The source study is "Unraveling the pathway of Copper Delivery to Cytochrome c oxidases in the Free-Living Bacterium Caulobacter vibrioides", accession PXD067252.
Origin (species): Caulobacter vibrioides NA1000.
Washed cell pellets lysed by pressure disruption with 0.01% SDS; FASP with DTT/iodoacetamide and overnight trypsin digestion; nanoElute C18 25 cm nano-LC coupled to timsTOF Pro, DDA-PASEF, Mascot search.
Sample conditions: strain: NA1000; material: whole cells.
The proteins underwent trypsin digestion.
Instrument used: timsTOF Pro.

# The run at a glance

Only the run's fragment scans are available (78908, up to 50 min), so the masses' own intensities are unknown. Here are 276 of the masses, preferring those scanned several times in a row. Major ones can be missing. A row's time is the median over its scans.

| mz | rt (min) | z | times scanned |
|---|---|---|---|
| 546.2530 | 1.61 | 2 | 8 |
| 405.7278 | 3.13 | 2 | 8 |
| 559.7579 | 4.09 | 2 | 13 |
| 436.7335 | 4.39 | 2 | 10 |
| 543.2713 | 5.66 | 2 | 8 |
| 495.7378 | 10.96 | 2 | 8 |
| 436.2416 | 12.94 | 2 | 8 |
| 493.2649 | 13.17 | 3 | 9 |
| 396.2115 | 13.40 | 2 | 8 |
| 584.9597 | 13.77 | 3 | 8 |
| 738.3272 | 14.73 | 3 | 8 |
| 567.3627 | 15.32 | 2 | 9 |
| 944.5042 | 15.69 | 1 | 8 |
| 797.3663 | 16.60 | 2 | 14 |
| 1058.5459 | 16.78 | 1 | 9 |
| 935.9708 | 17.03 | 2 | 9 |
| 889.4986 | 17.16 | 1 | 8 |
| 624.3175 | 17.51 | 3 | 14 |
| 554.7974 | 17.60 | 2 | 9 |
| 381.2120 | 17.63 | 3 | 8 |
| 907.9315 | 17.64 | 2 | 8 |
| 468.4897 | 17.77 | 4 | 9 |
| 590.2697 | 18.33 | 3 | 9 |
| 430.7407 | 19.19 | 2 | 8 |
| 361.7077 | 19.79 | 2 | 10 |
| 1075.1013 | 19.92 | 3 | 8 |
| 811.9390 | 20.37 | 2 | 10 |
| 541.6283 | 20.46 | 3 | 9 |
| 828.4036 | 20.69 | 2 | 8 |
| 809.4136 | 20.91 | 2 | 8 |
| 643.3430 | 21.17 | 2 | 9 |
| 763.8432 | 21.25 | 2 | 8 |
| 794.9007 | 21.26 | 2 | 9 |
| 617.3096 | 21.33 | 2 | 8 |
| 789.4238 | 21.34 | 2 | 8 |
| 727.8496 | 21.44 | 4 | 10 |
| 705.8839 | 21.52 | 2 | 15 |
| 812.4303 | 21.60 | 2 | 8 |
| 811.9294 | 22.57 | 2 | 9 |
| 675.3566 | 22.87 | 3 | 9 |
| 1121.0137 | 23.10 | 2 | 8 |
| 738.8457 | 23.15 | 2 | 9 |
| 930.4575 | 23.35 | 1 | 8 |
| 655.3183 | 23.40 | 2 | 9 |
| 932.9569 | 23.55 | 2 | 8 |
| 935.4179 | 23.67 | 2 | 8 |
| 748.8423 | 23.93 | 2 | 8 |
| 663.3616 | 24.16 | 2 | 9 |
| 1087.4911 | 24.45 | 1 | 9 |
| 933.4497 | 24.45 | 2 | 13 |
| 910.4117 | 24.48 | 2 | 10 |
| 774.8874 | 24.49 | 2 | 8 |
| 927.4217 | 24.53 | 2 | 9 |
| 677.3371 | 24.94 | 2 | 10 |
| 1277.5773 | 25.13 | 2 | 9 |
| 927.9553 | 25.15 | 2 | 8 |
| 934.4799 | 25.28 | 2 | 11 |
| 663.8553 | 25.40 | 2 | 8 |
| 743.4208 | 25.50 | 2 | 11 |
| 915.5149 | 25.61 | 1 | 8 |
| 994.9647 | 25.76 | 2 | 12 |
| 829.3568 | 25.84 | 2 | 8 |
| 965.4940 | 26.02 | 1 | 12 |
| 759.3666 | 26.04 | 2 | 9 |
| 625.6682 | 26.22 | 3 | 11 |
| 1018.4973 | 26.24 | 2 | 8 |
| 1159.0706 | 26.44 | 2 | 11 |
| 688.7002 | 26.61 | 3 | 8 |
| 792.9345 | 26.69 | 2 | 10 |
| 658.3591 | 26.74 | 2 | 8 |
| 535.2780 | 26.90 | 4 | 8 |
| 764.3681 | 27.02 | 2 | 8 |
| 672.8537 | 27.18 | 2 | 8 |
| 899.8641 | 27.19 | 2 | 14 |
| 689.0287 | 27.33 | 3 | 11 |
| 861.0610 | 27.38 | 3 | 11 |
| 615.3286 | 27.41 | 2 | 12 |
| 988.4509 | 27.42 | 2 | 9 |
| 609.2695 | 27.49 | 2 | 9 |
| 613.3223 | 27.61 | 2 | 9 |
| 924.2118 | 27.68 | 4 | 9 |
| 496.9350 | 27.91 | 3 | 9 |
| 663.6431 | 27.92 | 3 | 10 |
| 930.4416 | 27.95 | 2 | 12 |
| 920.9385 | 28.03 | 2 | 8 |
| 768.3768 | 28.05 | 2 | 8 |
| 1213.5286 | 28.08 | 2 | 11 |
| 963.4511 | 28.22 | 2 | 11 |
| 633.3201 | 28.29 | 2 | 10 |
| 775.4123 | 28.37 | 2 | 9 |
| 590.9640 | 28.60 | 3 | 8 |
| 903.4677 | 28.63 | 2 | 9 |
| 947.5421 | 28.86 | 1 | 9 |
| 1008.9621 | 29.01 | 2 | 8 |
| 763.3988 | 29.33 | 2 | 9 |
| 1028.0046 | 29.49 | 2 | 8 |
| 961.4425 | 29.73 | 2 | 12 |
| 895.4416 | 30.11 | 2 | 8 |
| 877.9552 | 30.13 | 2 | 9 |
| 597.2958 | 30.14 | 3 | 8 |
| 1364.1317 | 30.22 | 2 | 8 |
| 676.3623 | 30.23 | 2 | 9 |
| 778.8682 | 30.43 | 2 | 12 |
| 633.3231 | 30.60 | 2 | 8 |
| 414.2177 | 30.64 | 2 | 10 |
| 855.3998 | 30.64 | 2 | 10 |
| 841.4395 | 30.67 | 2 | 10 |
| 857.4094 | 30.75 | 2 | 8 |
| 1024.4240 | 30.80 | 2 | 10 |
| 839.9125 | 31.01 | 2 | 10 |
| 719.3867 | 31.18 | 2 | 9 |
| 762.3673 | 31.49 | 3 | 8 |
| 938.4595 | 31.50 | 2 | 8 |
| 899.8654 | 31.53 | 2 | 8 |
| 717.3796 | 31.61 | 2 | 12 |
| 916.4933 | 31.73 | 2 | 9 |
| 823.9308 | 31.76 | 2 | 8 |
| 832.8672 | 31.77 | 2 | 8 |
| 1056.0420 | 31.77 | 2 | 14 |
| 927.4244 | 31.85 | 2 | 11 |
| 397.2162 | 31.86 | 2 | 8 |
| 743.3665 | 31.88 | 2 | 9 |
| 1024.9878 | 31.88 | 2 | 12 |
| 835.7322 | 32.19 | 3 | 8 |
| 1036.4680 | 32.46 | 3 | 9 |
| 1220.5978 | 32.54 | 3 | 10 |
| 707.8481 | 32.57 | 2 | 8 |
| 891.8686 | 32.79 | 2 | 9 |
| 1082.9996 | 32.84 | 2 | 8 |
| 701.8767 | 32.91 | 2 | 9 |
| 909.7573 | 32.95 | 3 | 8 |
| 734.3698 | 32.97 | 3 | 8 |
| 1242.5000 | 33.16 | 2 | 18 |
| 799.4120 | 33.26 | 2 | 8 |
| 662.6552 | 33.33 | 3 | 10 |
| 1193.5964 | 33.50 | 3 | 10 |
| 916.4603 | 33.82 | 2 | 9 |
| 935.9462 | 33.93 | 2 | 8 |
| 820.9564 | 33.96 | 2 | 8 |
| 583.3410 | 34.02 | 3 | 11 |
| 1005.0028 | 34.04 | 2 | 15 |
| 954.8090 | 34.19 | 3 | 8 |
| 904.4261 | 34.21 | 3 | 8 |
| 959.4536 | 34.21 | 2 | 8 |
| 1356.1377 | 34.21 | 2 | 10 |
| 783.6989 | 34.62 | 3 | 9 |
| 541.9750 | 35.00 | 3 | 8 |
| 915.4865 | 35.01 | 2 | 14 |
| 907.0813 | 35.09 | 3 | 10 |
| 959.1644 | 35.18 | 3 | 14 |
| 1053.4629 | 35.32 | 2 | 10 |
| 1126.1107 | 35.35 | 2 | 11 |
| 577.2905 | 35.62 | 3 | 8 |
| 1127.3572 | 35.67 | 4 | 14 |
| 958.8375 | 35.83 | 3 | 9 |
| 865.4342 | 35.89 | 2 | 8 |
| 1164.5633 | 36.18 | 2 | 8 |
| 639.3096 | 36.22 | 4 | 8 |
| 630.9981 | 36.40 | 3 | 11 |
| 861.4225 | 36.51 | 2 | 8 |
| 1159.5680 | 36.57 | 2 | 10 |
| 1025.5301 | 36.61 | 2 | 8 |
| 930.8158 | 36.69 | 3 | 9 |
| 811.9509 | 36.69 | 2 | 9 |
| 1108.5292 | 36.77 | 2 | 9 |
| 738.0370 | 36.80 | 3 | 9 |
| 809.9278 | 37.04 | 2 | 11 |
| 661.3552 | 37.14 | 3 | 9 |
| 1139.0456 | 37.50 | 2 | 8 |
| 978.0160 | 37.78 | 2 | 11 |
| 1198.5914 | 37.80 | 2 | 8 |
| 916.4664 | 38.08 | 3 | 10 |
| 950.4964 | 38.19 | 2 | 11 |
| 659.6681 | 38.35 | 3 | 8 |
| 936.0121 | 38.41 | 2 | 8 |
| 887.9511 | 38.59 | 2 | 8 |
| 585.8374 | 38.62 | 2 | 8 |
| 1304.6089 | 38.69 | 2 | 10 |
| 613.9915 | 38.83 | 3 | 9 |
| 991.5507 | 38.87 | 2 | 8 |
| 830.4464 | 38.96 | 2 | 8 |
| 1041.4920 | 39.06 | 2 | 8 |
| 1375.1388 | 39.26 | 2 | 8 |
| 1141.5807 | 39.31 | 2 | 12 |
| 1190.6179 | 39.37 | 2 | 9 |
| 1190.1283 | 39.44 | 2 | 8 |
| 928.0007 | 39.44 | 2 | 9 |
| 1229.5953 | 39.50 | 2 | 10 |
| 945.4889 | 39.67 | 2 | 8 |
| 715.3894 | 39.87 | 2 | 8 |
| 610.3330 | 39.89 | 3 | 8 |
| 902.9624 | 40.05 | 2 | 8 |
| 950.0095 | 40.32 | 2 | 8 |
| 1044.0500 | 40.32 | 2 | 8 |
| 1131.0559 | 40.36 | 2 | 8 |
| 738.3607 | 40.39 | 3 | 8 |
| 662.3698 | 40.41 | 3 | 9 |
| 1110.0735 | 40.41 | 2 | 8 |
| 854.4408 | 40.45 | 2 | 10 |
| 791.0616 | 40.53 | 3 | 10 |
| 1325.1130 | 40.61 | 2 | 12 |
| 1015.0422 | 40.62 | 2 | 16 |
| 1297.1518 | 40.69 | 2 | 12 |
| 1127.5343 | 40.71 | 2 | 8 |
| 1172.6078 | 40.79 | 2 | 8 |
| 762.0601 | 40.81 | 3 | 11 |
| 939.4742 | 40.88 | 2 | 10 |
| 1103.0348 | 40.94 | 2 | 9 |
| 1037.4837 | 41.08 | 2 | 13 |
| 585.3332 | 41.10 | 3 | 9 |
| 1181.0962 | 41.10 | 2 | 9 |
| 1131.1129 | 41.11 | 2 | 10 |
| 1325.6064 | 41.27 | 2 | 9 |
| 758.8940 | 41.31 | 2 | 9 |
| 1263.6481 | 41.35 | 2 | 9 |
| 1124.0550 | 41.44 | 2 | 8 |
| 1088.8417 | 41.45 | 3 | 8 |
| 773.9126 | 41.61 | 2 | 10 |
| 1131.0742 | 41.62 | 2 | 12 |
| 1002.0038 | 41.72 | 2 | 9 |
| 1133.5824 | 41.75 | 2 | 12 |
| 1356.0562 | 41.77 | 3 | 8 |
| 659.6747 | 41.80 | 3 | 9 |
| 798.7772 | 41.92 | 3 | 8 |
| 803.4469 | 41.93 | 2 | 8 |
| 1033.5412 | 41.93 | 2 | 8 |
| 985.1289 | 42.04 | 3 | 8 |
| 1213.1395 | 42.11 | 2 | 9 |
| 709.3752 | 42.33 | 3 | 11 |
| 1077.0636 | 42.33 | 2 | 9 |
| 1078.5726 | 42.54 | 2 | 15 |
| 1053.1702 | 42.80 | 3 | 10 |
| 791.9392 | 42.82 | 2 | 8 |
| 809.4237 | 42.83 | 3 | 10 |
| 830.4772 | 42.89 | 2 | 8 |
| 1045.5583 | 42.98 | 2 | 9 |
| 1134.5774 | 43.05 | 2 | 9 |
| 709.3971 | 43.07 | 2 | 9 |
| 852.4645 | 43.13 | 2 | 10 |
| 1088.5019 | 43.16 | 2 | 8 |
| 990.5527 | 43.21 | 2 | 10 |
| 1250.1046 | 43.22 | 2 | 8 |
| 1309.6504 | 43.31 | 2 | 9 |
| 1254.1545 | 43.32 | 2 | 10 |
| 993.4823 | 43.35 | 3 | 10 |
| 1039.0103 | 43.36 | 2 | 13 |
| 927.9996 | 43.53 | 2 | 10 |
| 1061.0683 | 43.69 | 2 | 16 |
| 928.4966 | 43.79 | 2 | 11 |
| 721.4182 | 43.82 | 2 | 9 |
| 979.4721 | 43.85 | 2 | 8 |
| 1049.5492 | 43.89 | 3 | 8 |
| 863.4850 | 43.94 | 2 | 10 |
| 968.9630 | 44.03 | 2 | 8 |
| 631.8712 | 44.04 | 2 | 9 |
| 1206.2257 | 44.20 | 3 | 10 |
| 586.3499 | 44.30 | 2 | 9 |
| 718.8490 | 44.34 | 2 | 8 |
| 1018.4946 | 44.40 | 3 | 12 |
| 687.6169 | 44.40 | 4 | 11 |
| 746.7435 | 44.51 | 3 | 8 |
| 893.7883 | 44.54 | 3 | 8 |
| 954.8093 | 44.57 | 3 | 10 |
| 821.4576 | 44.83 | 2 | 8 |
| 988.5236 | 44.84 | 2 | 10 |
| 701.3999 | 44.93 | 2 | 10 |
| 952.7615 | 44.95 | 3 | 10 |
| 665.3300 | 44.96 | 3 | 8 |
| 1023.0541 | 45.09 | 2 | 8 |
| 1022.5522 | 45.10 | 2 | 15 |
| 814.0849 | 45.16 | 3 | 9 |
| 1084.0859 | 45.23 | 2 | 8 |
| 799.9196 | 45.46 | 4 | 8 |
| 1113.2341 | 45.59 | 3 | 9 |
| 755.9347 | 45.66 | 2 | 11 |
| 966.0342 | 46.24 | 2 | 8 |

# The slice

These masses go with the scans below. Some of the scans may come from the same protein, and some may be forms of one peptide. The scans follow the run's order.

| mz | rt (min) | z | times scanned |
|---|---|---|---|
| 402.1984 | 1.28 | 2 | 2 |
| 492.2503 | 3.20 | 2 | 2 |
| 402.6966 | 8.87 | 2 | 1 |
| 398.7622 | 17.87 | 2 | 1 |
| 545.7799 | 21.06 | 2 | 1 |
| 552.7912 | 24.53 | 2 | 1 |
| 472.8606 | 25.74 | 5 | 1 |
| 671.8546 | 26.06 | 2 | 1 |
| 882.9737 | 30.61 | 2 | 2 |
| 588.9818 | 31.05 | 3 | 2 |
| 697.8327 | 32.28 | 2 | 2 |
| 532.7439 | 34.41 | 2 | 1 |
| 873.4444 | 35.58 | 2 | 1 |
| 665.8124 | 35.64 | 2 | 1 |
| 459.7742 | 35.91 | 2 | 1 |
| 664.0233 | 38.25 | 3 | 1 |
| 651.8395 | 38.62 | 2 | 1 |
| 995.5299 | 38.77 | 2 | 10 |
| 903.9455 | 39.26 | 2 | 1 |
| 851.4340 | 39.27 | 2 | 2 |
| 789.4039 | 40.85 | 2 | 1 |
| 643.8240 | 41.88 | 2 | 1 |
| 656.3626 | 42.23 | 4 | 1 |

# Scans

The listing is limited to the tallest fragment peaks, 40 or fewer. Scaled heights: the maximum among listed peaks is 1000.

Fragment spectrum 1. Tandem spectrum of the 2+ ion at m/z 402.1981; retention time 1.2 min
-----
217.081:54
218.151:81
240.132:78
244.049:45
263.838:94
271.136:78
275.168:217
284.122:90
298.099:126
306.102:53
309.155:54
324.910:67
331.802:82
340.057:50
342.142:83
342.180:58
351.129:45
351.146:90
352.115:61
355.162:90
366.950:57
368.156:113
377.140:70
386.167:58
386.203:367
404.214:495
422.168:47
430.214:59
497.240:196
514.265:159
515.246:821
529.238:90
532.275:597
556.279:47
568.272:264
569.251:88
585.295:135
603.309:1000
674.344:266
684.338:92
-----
Peak identities:
218.151	y_2 +AK
275.168	y_3 +G
404.214	y_4 +E
532.275	y_5 +Q
603.309	y_6 +A
674.344	y_7 +A
386.203	y_4-H2O
514.265	y_5-H2O
515.246	y_5-NH3
585.295	y_6-H2O
386.167	AQEG internal
Hits:
1) EAAQEGAK | 99%

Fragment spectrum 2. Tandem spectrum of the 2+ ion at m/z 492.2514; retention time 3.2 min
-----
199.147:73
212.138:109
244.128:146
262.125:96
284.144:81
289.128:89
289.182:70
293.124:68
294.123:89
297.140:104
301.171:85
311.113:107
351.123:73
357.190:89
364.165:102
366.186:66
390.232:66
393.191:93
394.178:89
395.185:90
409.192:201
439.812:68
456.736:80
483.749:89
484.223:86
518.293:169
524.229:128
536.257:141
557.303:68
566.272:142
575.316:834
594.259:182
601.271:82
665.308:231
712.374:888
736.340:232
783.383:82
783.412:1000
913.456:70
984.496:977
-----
Peak identities:
390.232	y_4
518.293	y_6 +GA
575.316	y_7 +G
712.374	y_8 +H
783.412	y_9 +A
456.736	y_10++ +E
594.259	b_7
665.308	b_8 +A
736.340	b_9 +A
557.303	y_7-H2O
244.128	a_3
566.272	a_7
Hits:
1) AEAHGGAAATK | 99%

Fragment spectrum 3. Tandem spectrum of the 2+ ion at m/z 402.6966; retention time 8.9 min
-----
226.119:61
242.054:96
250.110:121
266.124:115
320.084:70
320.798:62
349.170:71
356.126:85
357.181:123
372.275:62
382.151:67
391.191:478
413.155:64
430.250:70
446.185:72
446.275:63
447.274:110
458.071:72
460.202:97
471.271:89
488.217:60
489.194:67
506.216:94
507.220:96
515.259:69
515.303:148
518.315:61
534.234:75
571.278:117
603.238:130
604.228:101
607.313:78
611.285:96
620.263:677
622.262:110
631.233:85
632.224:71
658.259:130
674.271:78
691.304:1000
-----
Peak identities:
391.191	y_3 +SER
506.216	y_4 +D
620.263	y_5 +N
691.304	y_6 +A
488.217	y_4-H2O
489.194	y_4-NH3
603.238	y_5-NH3
674.271	y_6-NH3
Hits:
1) LANDSER | 98%

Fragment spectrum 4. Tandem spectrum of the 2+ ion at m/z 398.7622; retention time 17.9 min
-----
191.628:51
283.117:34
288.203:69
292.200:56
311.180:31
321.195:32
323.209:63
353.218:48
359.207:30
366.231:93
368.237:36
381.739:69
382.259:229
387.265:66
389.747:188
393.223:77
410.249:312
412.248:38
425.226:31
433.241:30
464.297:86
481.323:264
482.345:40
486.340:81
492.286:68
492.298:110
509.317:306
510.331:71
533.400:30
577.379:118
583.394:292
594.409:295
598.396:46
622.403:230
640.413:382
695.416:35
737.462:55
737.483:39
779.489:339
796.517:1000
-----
Peak identities:
288.203	y_2 +LR
387.265	y_3 +V
486.340	y_4 +V
583.394	y_5 +P
292.200	y_5++
640.413	y_6 +G
311.180	b_3 +RGP
410.249	b_4 +V
509.317	b_5 +V
622.403	b_6 +L
393.223	b_4-NH3
492.298	b_5-NH3
382.259	a_4
481.323	a_5
594.409	a_6
796.517	p
353.218	GPVV internal
Hits:
1) RGPVVLR | 99%

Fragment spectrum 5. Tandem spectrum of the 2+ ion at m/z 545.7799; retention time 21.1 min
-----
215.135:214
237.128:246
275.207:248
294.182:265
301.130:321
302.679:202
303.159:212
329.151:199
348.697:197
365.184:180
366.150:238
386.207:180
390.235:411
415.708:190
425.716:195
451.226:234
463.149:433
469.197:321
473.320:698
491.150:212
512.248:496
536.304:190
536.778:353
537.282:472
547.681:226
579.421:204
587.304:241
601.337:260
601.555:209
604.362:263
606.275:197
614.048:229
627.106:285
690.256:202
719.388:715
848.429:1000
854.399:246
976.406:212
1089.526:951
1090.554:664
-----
Peak identities:
473.320	y_4
604.362	y_5 +M
719.388	y_6 +D
848.429	y_7 +E
469.197	b_4-H2O
536.778	p-H2O++
1090.554	p
537.282	p-H2O++ M+1
Hits:
1) ELEDMAVKR | 98%

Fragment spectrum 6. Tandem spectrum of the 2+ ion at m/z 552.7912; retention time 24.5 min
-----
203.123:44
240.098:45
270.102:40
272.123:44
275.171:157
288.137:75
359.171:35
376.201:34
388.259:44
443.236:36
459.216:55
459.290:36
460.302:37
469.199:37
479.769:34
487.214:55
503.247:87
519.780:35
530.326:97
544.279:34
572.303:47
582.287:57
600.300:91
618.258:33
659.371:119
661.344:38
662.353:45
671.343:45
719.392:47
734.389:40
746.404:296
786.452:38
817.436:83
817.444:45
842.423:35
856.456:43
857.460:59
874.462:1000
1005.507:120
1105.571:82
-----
Peak identities:
275.171	y_3 +AGK
388.259	y_4 +L
459.290	y_5 +A
530.326	y_6 +A
659.371	y_7 +E
746.404	y_8 +S
817.444	y_9 +A
874.462	y_10 +G
1005.507	y_11 +M
503.247	y_11++
288.137	b_3 +VMG
359.171	b_4 +A
856.456	y_10-H2O
203.123	a_2
544.279	p-NH3++
272.123	EAA internal
Hits:
1) VMGASEAALAGK | 99%

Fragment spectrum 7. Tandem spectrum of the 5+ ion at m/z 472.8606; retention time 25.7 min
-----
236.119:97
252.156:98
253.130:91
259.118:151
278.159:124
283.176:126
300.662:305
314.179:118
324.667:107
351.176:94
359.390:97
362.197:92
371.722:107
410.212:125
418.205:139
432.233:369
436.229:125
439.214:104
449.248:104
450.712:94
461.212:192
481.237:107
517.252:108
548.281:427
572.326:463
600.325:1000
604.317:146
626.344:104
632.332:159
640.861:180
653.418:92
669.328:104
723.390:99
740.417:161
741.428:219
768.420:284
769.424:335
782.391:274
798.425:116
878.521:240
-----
Peak identities:
878.521	y_8
640.861	y_12++
432.233	b_3 +FQR
600.325	b_5 +PA
300.662	b_5++
768.420	b_7 +PA
740.417	a_7
461.212	PHPE internal
481.237	PAPSQ internal
548.281	PEHLA internal
Hits:
1) FQRPAPAPSQPAPHPEHLAIAK | 60%

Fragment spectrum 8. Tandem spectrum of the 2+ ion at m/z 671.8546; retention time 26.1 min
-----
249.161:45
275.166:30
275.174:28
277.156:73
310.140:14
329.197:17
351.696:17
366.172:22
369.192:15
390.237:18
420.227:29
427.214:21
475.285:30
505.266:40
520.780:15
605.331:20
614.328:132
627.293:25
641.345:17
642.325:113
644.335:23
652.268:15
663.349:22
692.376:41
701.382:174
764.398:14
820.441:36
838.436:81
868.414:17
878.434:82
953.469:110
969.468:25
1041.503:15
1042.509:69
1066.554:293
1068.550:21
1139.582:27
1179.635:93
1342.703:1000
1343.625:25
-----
Peak identities:
275.174	y_3 +AGK
475.285	y_5 +TV
701.382	y_7 +PE
838.436	y_8 +H
953.469	y_9 +D
1066.554	y_10 +L
1179.635	y_11 +I
277.156	b_2 +YI
390.237	b_3 +L
505.266	b_4 +D
642.325	b_5 +H
868.414	b_7 +PE
969.468	b_8 +T
1068.550	b_9 +V
1139.582	b_10 +A
820.441	y_8-H2O
249.161	a_2
614.328	a_5
663.349	p-NH3++
1342.703	p
Hits:
1) YILDHPETVAGK | 99%

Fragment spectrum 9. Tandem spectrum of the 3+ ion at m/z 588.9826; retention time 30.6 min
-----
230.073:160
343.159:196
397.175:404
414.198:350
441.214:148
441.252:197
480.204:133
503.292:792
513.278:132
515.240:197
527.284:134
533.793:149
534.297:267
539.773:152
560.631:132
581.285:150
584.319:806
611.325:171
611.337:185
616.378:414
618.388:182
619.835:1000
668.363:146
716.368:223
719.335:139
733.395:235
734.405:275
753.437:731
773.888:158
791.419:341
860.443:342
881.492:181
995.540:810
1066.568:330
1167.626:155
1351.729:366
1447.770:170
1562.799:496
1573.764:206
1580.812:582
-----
Peak identities:
503.292	y_4
616.378	y_5 +I
753.437	y_6 +H
881.492	y_7 +Q
441.252	y_7++
995.540	y_8 +N
1066.568	y_9 +A
533.793	y_9++
1167.626	y_10 +T
584.319	y_10++
619.835	y_11++ +A
1351.729	y_12 +L
733.395	y_13++ +N
1580.812	y_14 +D
414.198	b_4
527.284	b_5 +L
611.325	y_11-NH3++
1447.770	y_13-H2O
1562.799	y_14-H2O
397.175	b_4-NH3
581.285	b_6-NH3
343.159	IDN internal
Hits:
1) AIDNLATANQHIQSLR | 99%

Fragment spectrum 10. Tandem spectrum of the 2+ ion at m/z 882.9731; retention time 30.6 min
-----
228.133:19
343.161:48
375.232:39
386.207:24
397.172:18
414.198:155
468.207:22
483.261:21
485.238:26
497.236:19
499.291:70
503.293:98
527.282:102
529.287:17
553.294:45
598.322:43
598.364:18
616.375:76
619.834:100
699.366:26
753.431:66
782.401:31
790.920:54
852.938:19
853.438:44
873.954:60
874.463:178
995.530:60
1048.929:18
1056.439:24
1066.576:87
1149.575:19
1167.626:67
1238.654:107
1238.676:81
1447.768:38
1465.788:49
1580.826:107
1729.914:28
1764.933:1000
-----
Same neutral mass as scan 9, at another charge and at about the same time. Shared peaks include that scan's y_4, y_5, y_6, y_8, y_9, y_10, y_11++ and y_14.
Peak identities:
375.232	y_3 +SLR
503.293	y_4 +Q
616.375	y_5 +I
753.431	y_6 +H
995.530	y_8 +NQ
1066.576	y_9 +A
1167.626	y_10 +T
1238.654	y_11 +A
619.834	y_11++
1465.788	y_13 +NL
1580.826	y_14 +D
790.920	y_14++
414.198	b_4
527.282	b_5 +L
598.322	b_6 +A
699.366	b_7 +T
1149.575	b_11
598.364	y_5-H2O
1447.768	y_13-H2O
782.401	y_14-NH3++
397.172	b_4-NH3
499.291	a_5
873.954	p-H2O++
874.463	p-NH3++
1764.933	p
228.133	NL internal
343.161	IDN internal
Hits:
1) AIDNLATANQHIQSLR | 99%

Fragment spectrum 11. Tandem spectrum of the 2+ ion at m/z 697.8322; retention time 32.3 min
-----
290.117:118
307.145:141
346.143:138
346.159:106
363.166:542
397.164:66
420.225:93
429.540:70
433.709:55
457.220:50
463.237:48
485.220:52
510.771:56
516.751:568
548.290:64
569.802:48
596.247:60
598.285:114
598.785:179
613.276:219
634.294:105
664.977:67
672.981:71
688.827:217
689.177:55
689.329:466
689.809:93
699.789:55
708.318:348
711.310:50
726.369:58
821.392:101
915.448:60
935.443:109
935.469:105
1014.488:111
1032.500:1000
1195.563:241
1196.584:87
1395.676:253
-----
Peak identities: none made
Hits: no confident match

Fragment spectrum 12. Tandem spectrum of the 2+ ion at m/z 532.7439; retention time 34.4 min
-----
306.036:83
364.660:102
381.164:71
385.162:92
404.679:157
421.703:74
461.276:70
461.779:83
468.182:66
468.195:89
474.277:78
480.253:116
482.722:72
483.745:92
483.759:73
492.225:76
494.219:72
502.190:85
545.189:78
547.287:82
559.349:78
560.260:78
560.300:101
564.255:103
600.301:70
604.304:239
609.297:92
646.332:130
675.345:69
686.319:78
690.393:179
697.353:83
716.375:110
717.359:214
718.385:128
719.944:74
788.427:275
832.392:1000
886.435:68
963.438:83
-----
Peak identities:
474.277	y_3 +WLR
646.332	y_5 +DG
717.359	y_6 +A
832.392	y_7 +D
963.438	y_8 +M
Hits:
1) TMDADGWLR | 99%

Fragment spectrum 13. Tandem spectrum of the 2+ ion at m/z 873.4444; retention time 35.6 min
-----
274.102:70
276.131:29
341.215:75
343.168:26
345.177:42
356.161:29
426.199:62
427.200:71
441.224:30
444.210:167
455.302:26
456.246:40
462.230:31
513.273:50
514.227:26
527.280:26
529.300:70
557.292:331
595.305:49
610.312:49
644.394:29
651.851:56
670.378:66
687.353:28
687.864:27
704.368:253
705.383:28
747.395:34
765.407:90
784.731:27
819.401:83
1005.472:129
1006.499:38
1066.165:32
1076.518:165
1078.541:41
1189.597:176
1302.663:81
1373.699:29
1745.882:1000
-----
Peak identities:
462.230	y_4
704.368	y_7 +GGK
819.401	y_8 +D
1005.472	y_9 +W
1076.518	y_10 +A
1189.597	y_11 +I
595.305	y_11++
1302.663	y_12 +L
651.851	y_12++
1373.699	y_13 +A
687.353	y_13++
765.407	y_15++ +GV
274.102	b_3 +TDG
444.210	b_5 +VA
557.292	b_6 +L
670.378	b_7 +I
426.199	b_5-H2O
529.300	a_6
1745.882	p
Hits:
1) TDGVALIAWDGGKEASR | 99%

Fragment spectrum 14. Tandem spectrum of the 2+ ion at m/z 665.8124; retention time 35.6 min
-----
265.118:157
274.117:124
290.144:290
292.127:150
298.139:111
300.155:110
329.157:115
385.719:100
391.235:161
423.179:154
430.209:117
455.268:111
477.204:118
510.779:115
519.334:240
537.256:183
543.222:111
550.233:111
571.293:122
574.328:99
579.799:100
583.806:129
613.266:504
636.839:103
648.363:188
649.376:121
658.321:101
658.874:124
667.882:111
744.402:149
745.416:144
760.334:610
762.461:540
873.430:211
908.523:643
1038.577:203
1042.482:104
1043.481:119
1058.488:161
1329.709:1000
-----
Peak identities:
290.144	y_2 +DR
613.266	y_5 +HAD
760.334	y_6 +F
873.430	y_7 +L
537.256	y_9++ +AE
329.157	b_3 +AWA
571.293	b_5 +EL
Hits:
1) AWAELFHADDR | 99%

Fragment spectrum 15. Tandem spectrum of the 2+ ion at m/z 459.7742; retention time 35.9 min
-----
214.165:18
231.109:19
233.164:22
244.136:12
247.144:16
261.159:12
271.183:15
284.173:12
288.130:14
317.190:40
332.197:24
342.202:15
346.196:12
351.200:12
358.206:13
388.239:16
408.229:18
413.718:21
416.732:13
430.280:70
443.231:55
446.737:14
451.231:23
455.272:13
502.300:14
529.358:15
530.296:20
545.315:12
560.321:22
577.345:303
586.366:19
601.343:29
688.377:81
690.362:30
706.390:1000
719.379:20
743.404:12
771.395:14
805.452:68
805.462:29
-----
Peak identities:
317.190	y_3 +AAR
430.280	y_4 +L
577.345	y_5 +F
706.390	y_6 +E
805.452	y_7 +V
342.202	b_3 +LVE
560.321	y_5-NH3
688.377	y_6-H2O
233.164	FL-CO internal
261.159	FL internal
332.197	FLA internal
Hits:
1) LVEFLAAR | 99%

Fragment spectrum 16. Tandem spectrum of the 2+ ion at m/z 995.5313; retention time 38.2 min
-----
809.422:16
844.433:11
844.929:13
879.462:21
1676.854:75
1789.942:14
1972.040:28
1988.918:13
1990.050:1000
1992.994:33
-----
Peak identities:
879.462	y_8
1676.854	y_15
1789.942	y_16 +L
844.433	b_15++
1990.050	p
844.929	b_15++ M+1
Hits:
1) LSLPTKENLDTFEQAVGK | 60%

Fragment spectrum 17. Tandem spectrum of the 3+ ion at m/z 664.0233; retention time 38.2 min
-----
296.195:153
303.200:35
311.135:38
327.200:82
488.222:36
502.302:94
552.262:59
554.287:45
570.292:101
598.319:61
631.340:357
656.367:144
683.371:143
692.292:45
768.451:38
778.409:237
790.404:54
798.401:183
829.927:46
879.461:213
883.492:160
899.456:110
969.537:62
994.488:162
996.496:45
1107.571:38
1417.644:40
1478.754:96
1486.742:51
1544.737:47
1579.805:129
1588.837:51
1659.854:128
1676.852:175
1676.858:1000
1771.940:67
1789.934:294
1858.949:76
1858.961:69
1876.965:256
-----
Peak identities:
303.200	y_3 +VGK
502.302	y_5 +QA
631.340	y_6 +E
778.409	y_7 +F
879.461	y_8 +T
994.488	y_9 +D
1107.571	y_10 +L
554.287	y_10++
1478.754	y_13 +KEN
1579.805	y_14 +T
790.404	y_14++
1676.852	y_15 +P
1789.934	y_16 +L
1876.965	y_17 +S
883.492	b_8
829.927	y_15-H2O++
1771.940	y_16-H2O
1858.949	y_17-H2O
296.195	b_3-H2O
598.319	b_11-NH3++
570.292	PTKEN internal
683.371	PTKENL internal
Hits:
1) LSLPTKENLDTFEQAVGK | 99%

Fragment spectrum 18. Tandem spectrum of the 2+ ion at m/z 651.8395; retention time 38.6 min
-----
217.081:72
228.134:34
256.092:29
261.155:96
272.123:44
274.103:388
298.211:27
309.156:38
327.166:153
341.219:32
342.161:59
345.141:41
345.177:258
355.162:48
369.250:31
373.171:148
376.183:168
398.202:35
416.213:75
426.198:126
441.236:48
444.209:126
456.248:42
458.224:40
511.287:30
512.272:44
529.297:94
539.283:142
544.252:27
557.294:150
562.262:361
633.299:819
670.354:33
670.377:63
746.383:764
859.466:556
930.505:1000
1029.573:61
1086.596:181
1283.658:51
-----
Relative to scan 13, this peptide measures about 443.21 Da lighter. The peaks in common include scan 13's b_3, b_5, b_6 and b_7. Shifted by that mass: that scan's y_7 to 261.155 (y_3 here), y_8 to 376.183 (y_4 here), y_9 to 562.262 (y_5 here), y_10 to 633.299 (y_6 here), y_11 to 746.383 (y_7 here).
Peak identities:
261.155	y_3 +GGK
376.183	y_4 +D
562.262	y_5 +W
633.299	y_6 +A
746.383	y_7 +I
859.466	y_8 +L
930.505	y_9 +A
1029.573	y_10 +V
1086.596	y_11 +G
217.081	b_2 +TD
274.103	b_3 +G
373.171	b_4 +V
444.209	b_5 +A
557.294	b_6 +L
670.377	b_7 +I
544.252	y_5-H2O
256.092	b_3-H2O
355.162	b_4-H2O
426.198	b_5-H2O
539.283	b_6-H2O
345.177	a_4
416.213	a_5
529.297	a_6
228.134	GVA internal
272.123	DGV internal
298.211	ALI internal
341.219	GVAL internal
369.250	ALIA internal
Hits:
1) TDGVALIAWDGGK | 99%

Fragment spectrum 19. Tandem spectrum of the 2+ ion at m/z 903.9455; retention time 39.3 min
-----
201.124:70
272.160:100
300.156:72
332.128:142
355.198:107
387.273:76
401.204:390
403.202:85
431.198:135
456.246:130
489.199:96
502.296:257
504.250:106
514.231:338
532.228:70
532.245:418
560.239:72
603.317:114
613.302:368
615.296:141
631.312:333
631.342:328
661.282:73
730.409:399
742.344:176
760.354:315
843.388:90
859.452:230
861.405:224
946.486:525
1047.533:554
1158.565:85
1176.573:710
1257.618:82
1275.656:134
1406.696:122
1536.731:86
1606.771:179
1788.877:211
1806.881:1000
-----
Peak identities:
387.273	y_3 +VIR
502.296	y_4 +D
631.342	y_5 +E
730.409	y_6 +V
859.452	y_7 +E
946.486	y_8 +S
1047.533	y_9 +T
1176.573	y_10 +E
1275.656	y_11 +V
1406.696	y_12 +M
1606.771	y_14 +AE
201.124	b_2 +TV
272.160	b_3 +A
401.204	b_4 +E
532.245	b_5 +M
631.312	b_6 +V
760.354	b_7 +E
861.405	b_8 +T
1158.565	y_10-H2O
1257.618	y_11-H2O
514.231	b_5-H2O
613.302	b_6-H2O
742.344	b_7-H2O
843.388	b_8-H2O
504.250	a_5
603.317	a_6
1806.881	p
300.156	VAE internal
332.128	AEM internal
431.198	VAEM internal
489.199	EMVE internal
Hits:
1) TVAEMVETSEVEDVIR | 99%

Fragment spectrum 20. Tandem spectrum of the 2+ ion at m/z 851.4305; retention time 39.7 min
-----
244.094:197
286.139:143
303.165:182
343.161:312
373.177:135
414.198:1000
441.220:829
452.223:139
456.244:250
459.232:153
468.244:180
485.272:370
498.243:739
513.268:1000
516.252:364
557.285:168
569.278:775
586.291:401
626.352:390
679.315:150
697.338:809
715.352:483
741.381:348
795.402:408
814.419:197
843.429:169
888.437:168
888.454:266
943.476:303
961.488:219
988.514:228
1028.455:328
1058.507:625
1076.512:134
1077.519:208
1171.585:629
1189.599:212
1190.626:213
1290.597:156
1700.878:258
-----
Peak identities:
1076.512	y_10
244.094	b_3 +ADG
343.161	b_4 +V
414.198	b_5 +A
626.352	b_7 +LV
1058.507	y_10-H2O
Hits:
1) ADGVALVAWDGGKEASR | 50%
2) ADGVAVLAWDGGKEASR | 40%

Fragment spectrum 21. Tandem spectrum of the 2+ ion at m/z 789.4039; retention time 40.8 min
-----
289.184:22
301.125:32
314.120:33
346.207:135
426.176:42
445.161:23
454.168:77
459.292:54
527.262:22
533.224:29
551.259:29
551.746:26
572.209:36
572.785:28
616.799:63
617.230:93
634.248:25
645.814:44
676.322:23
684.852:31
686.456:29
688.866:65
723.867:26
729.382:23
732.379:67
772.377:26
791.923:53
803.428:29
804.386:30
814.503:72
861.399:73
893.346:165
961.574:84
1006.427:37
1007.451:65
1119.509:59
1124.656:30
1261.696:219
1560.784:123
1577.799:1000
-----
Peak identities:
289.184	y_3 +AAK
346.207	y_4 +G
459.292	y_5 +L
814.503	y_8 +ELL
961.574	y_9 +F
1261.696	y_11 +HY
688.866	y_12++ +D
732.379	y_13++ +S
454.168	b_4
617.230	b_5 +Y
893.346	b_7 +FE
1006.427	b_8 +L
1119.509	b_9 +L
616.799	b_10++ +L
723.867	y_13-NH3++
551.259	b_9-H2O++
551.746	b_9-NH3++
426.176	a_4
1577.799	p
Hits:
1) NSDHYFELLLGAAK | 99%

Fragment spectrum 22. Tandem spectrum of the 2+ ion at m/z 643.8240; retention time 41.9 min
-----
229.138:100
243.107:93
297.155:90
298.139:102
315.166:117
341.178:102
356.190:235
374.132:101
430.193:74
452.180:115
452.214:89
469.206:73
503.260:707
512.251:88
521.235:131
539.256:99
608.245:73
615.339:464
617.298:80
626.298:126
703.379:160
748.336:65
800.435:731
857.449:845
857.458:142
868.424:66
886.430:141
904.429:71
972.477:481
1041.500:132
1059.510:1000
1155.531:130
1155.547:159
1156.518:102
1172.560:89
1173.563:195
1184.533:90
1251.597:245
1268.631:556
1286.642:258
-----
Peak identities:
243.107	y_2 +SH
356.190	y_3 +L
503.260	y_4 +F
703.379	y_6 +SL
800.435	y_7 +P
857.449	y_8 +G
972.477	y_9 +D
1059.510	y_10 +S
1173.563	y_11 +N
315.166	b_3 +LNS
430.193	b_4 +D
1041.500	y_10-H2O
1155.547	y_11-H2O
1156.518	y_11-NH3
297.155	b_3-H2O
298.139	b_3-NH3
469.206	b_5-H2O
1286.642	p
374.132	NSDG internal
Hits:
1) LNSDGPSLFLSH | 99%

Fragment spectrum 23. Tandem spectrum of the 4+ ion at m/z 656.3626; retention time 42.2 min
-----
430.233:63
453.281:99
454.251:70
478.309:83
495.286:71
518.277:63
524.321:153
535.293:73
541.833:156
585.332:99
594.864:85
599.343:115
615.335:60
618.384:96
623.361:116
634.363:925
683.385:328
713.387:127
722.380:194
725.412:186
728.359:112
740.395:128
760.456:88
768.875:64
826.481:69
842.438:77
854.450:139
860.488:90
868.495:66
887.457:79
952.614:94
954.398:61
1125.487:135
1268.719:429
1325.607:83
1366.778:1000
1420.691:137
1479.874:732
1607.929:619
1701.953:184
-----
Peak identities:
952.614	y_8
634.363	y_11++ +ADE
1366.778	y_12 +V
1479.874	y_13 +L
1607.929	y_14 +Q
868.495	y_15++ +Q
453.281	b_5
524.321	b_6 +A
740.395	b_8 +ES
887.457	b_9 +F
722.380	b_20+++
Hits:
1) GKGPLAESFQQLVADEQRPILVAR | 90%

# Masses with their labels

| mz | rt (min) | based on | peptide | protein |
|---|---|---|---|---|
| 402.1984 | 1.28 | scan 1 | EAAQEGAK | Universal stress protein family (A0A0H3C898) |
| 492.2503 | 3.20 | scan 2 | AEAHGGAAATK | PAS-containing EAL phosphodiesterase (A0A0H3C782) |
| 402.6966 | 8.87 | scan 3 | LANDSER | PAS-containing EAL phosphodiesterase (A0A0H3C782) |
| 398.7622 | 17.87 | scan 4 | RGPVVLR | PAS-containing EAL phosphodiesterase (A0A0H3C782) |
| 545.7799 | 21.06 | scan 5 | ELEDMAVKR | Ribosomal protein L11 methyltransferase (A0A0H3CDC4) |
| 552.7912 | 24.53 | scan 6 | VMGASEAALAGK | PAS-containing EAL phosphodiesterase (A0A0H3C782) |
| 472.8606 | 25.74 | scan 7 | FQRPAPAPSQPAPHPEHLAIAK (uncertain) | bacA, if the peptide is right |
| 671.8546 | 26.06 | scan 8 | YILDHPETVAGK | Ribosomal protein L11 methyltransferase (A0A0H3CDC4) |
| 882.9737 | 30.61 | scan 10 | AIDNLATANQHIQSLR | PAS-containing EAL phosphodiesterase (A0A0H3C782) |
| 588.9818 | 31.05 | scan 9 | AIDNLATANQHIQSLR | PAS-containing EAL phosphodiesterase (A0A0H3C782) |
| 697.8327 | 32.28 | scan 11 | unassigned | - |
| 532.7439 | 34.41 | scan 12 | TMDADGWLR | 3-methylmercaptopropionyl-CoA ligase (A0A0H3C6Y6) |
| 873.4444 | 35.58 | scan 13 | TDGVALIAWDGGKEASR | Universal stress protein family (A0A0H3C898) |
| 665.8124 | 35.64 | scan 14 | AWAELFHADDR | PAS-containing EAL phosphodiesterase (A0A0H3C782) |
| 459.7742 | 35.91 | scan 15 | LVEFLAAR | Universal stress protein family (A0A0H3C898) |
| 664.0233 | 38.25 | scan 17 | LSLPTKENLDTFEQAVGK | Lrp-family transcriptional regulator (A0A0H3CCW8) |
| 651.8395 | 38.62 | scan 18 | TDGVALIAWDGGK | Universal stress protein family (A0A0H3C898) |
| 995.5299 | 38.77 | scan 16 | LSLPTKENLDTFEQAVGK (uncertain) | Lrp-family transcriptional regulator (A0A0H3CCW8), if the peptide is right |
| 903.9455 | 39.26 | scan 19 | TVAEMVETSEVEDVIR | PAS-containing EAL phosphodiesterase (A0A0H3C782) |
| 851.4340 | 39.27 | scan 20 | ADGVALVAWDGGKEASR (uncertain) | a variant or close relative of Universal stress protein family (A0A0H3C898), if the peptide is right |
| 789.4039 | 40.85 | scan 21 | NSDHYFELLLGAAK | 3-methylmercaptopropionyl-CoA ligase (A0A0H3C6Y6) |
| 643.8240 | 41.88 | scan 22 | LNSDGPSLFLSH | Universal stress protein family (A0A0H3C898) |
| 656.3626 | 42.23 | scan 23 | GKGPLAESFQQLVADEQRPILVAR | Universal stress protein family (A0A0H3C898) |

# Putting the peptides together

- Scans 1, 13, 15, 18, 22 and 23: 6 peptides of Universal stress protein family (CCNA_01519, A0A0H3C898). These scans cover residues 68-75, 121-144, 149-165, 198-205 and 259-270 of its 270 residues. Scan 20 may belong here too.
- Scans 2, 3, 4, 6, 9, 10, 14 and 19: 7 peptides of PAS-containing EAL phosphodiesterase (CCNA_01140, A0A0H3C782). These scans cover residues 37-59, 75-81, 182-192, 348-354, 399-414 and 477-492 of its 535 residues.
- Scans 5 and 8: 2 peptides of Ribosomal protein L11 methyltransferase (CCNA_03536, A0A0H3CDC4). These scans cover residues 70-81 and 204-212 of its 219 residues.
- Scans 12 and 21: 2 peptides of 3-methylmercaptopropionyl-CoA ligase (CCNA_01017, A0A0H3C6Y6). These scans cover residues 70-83 and 394-402 of its 530 residues.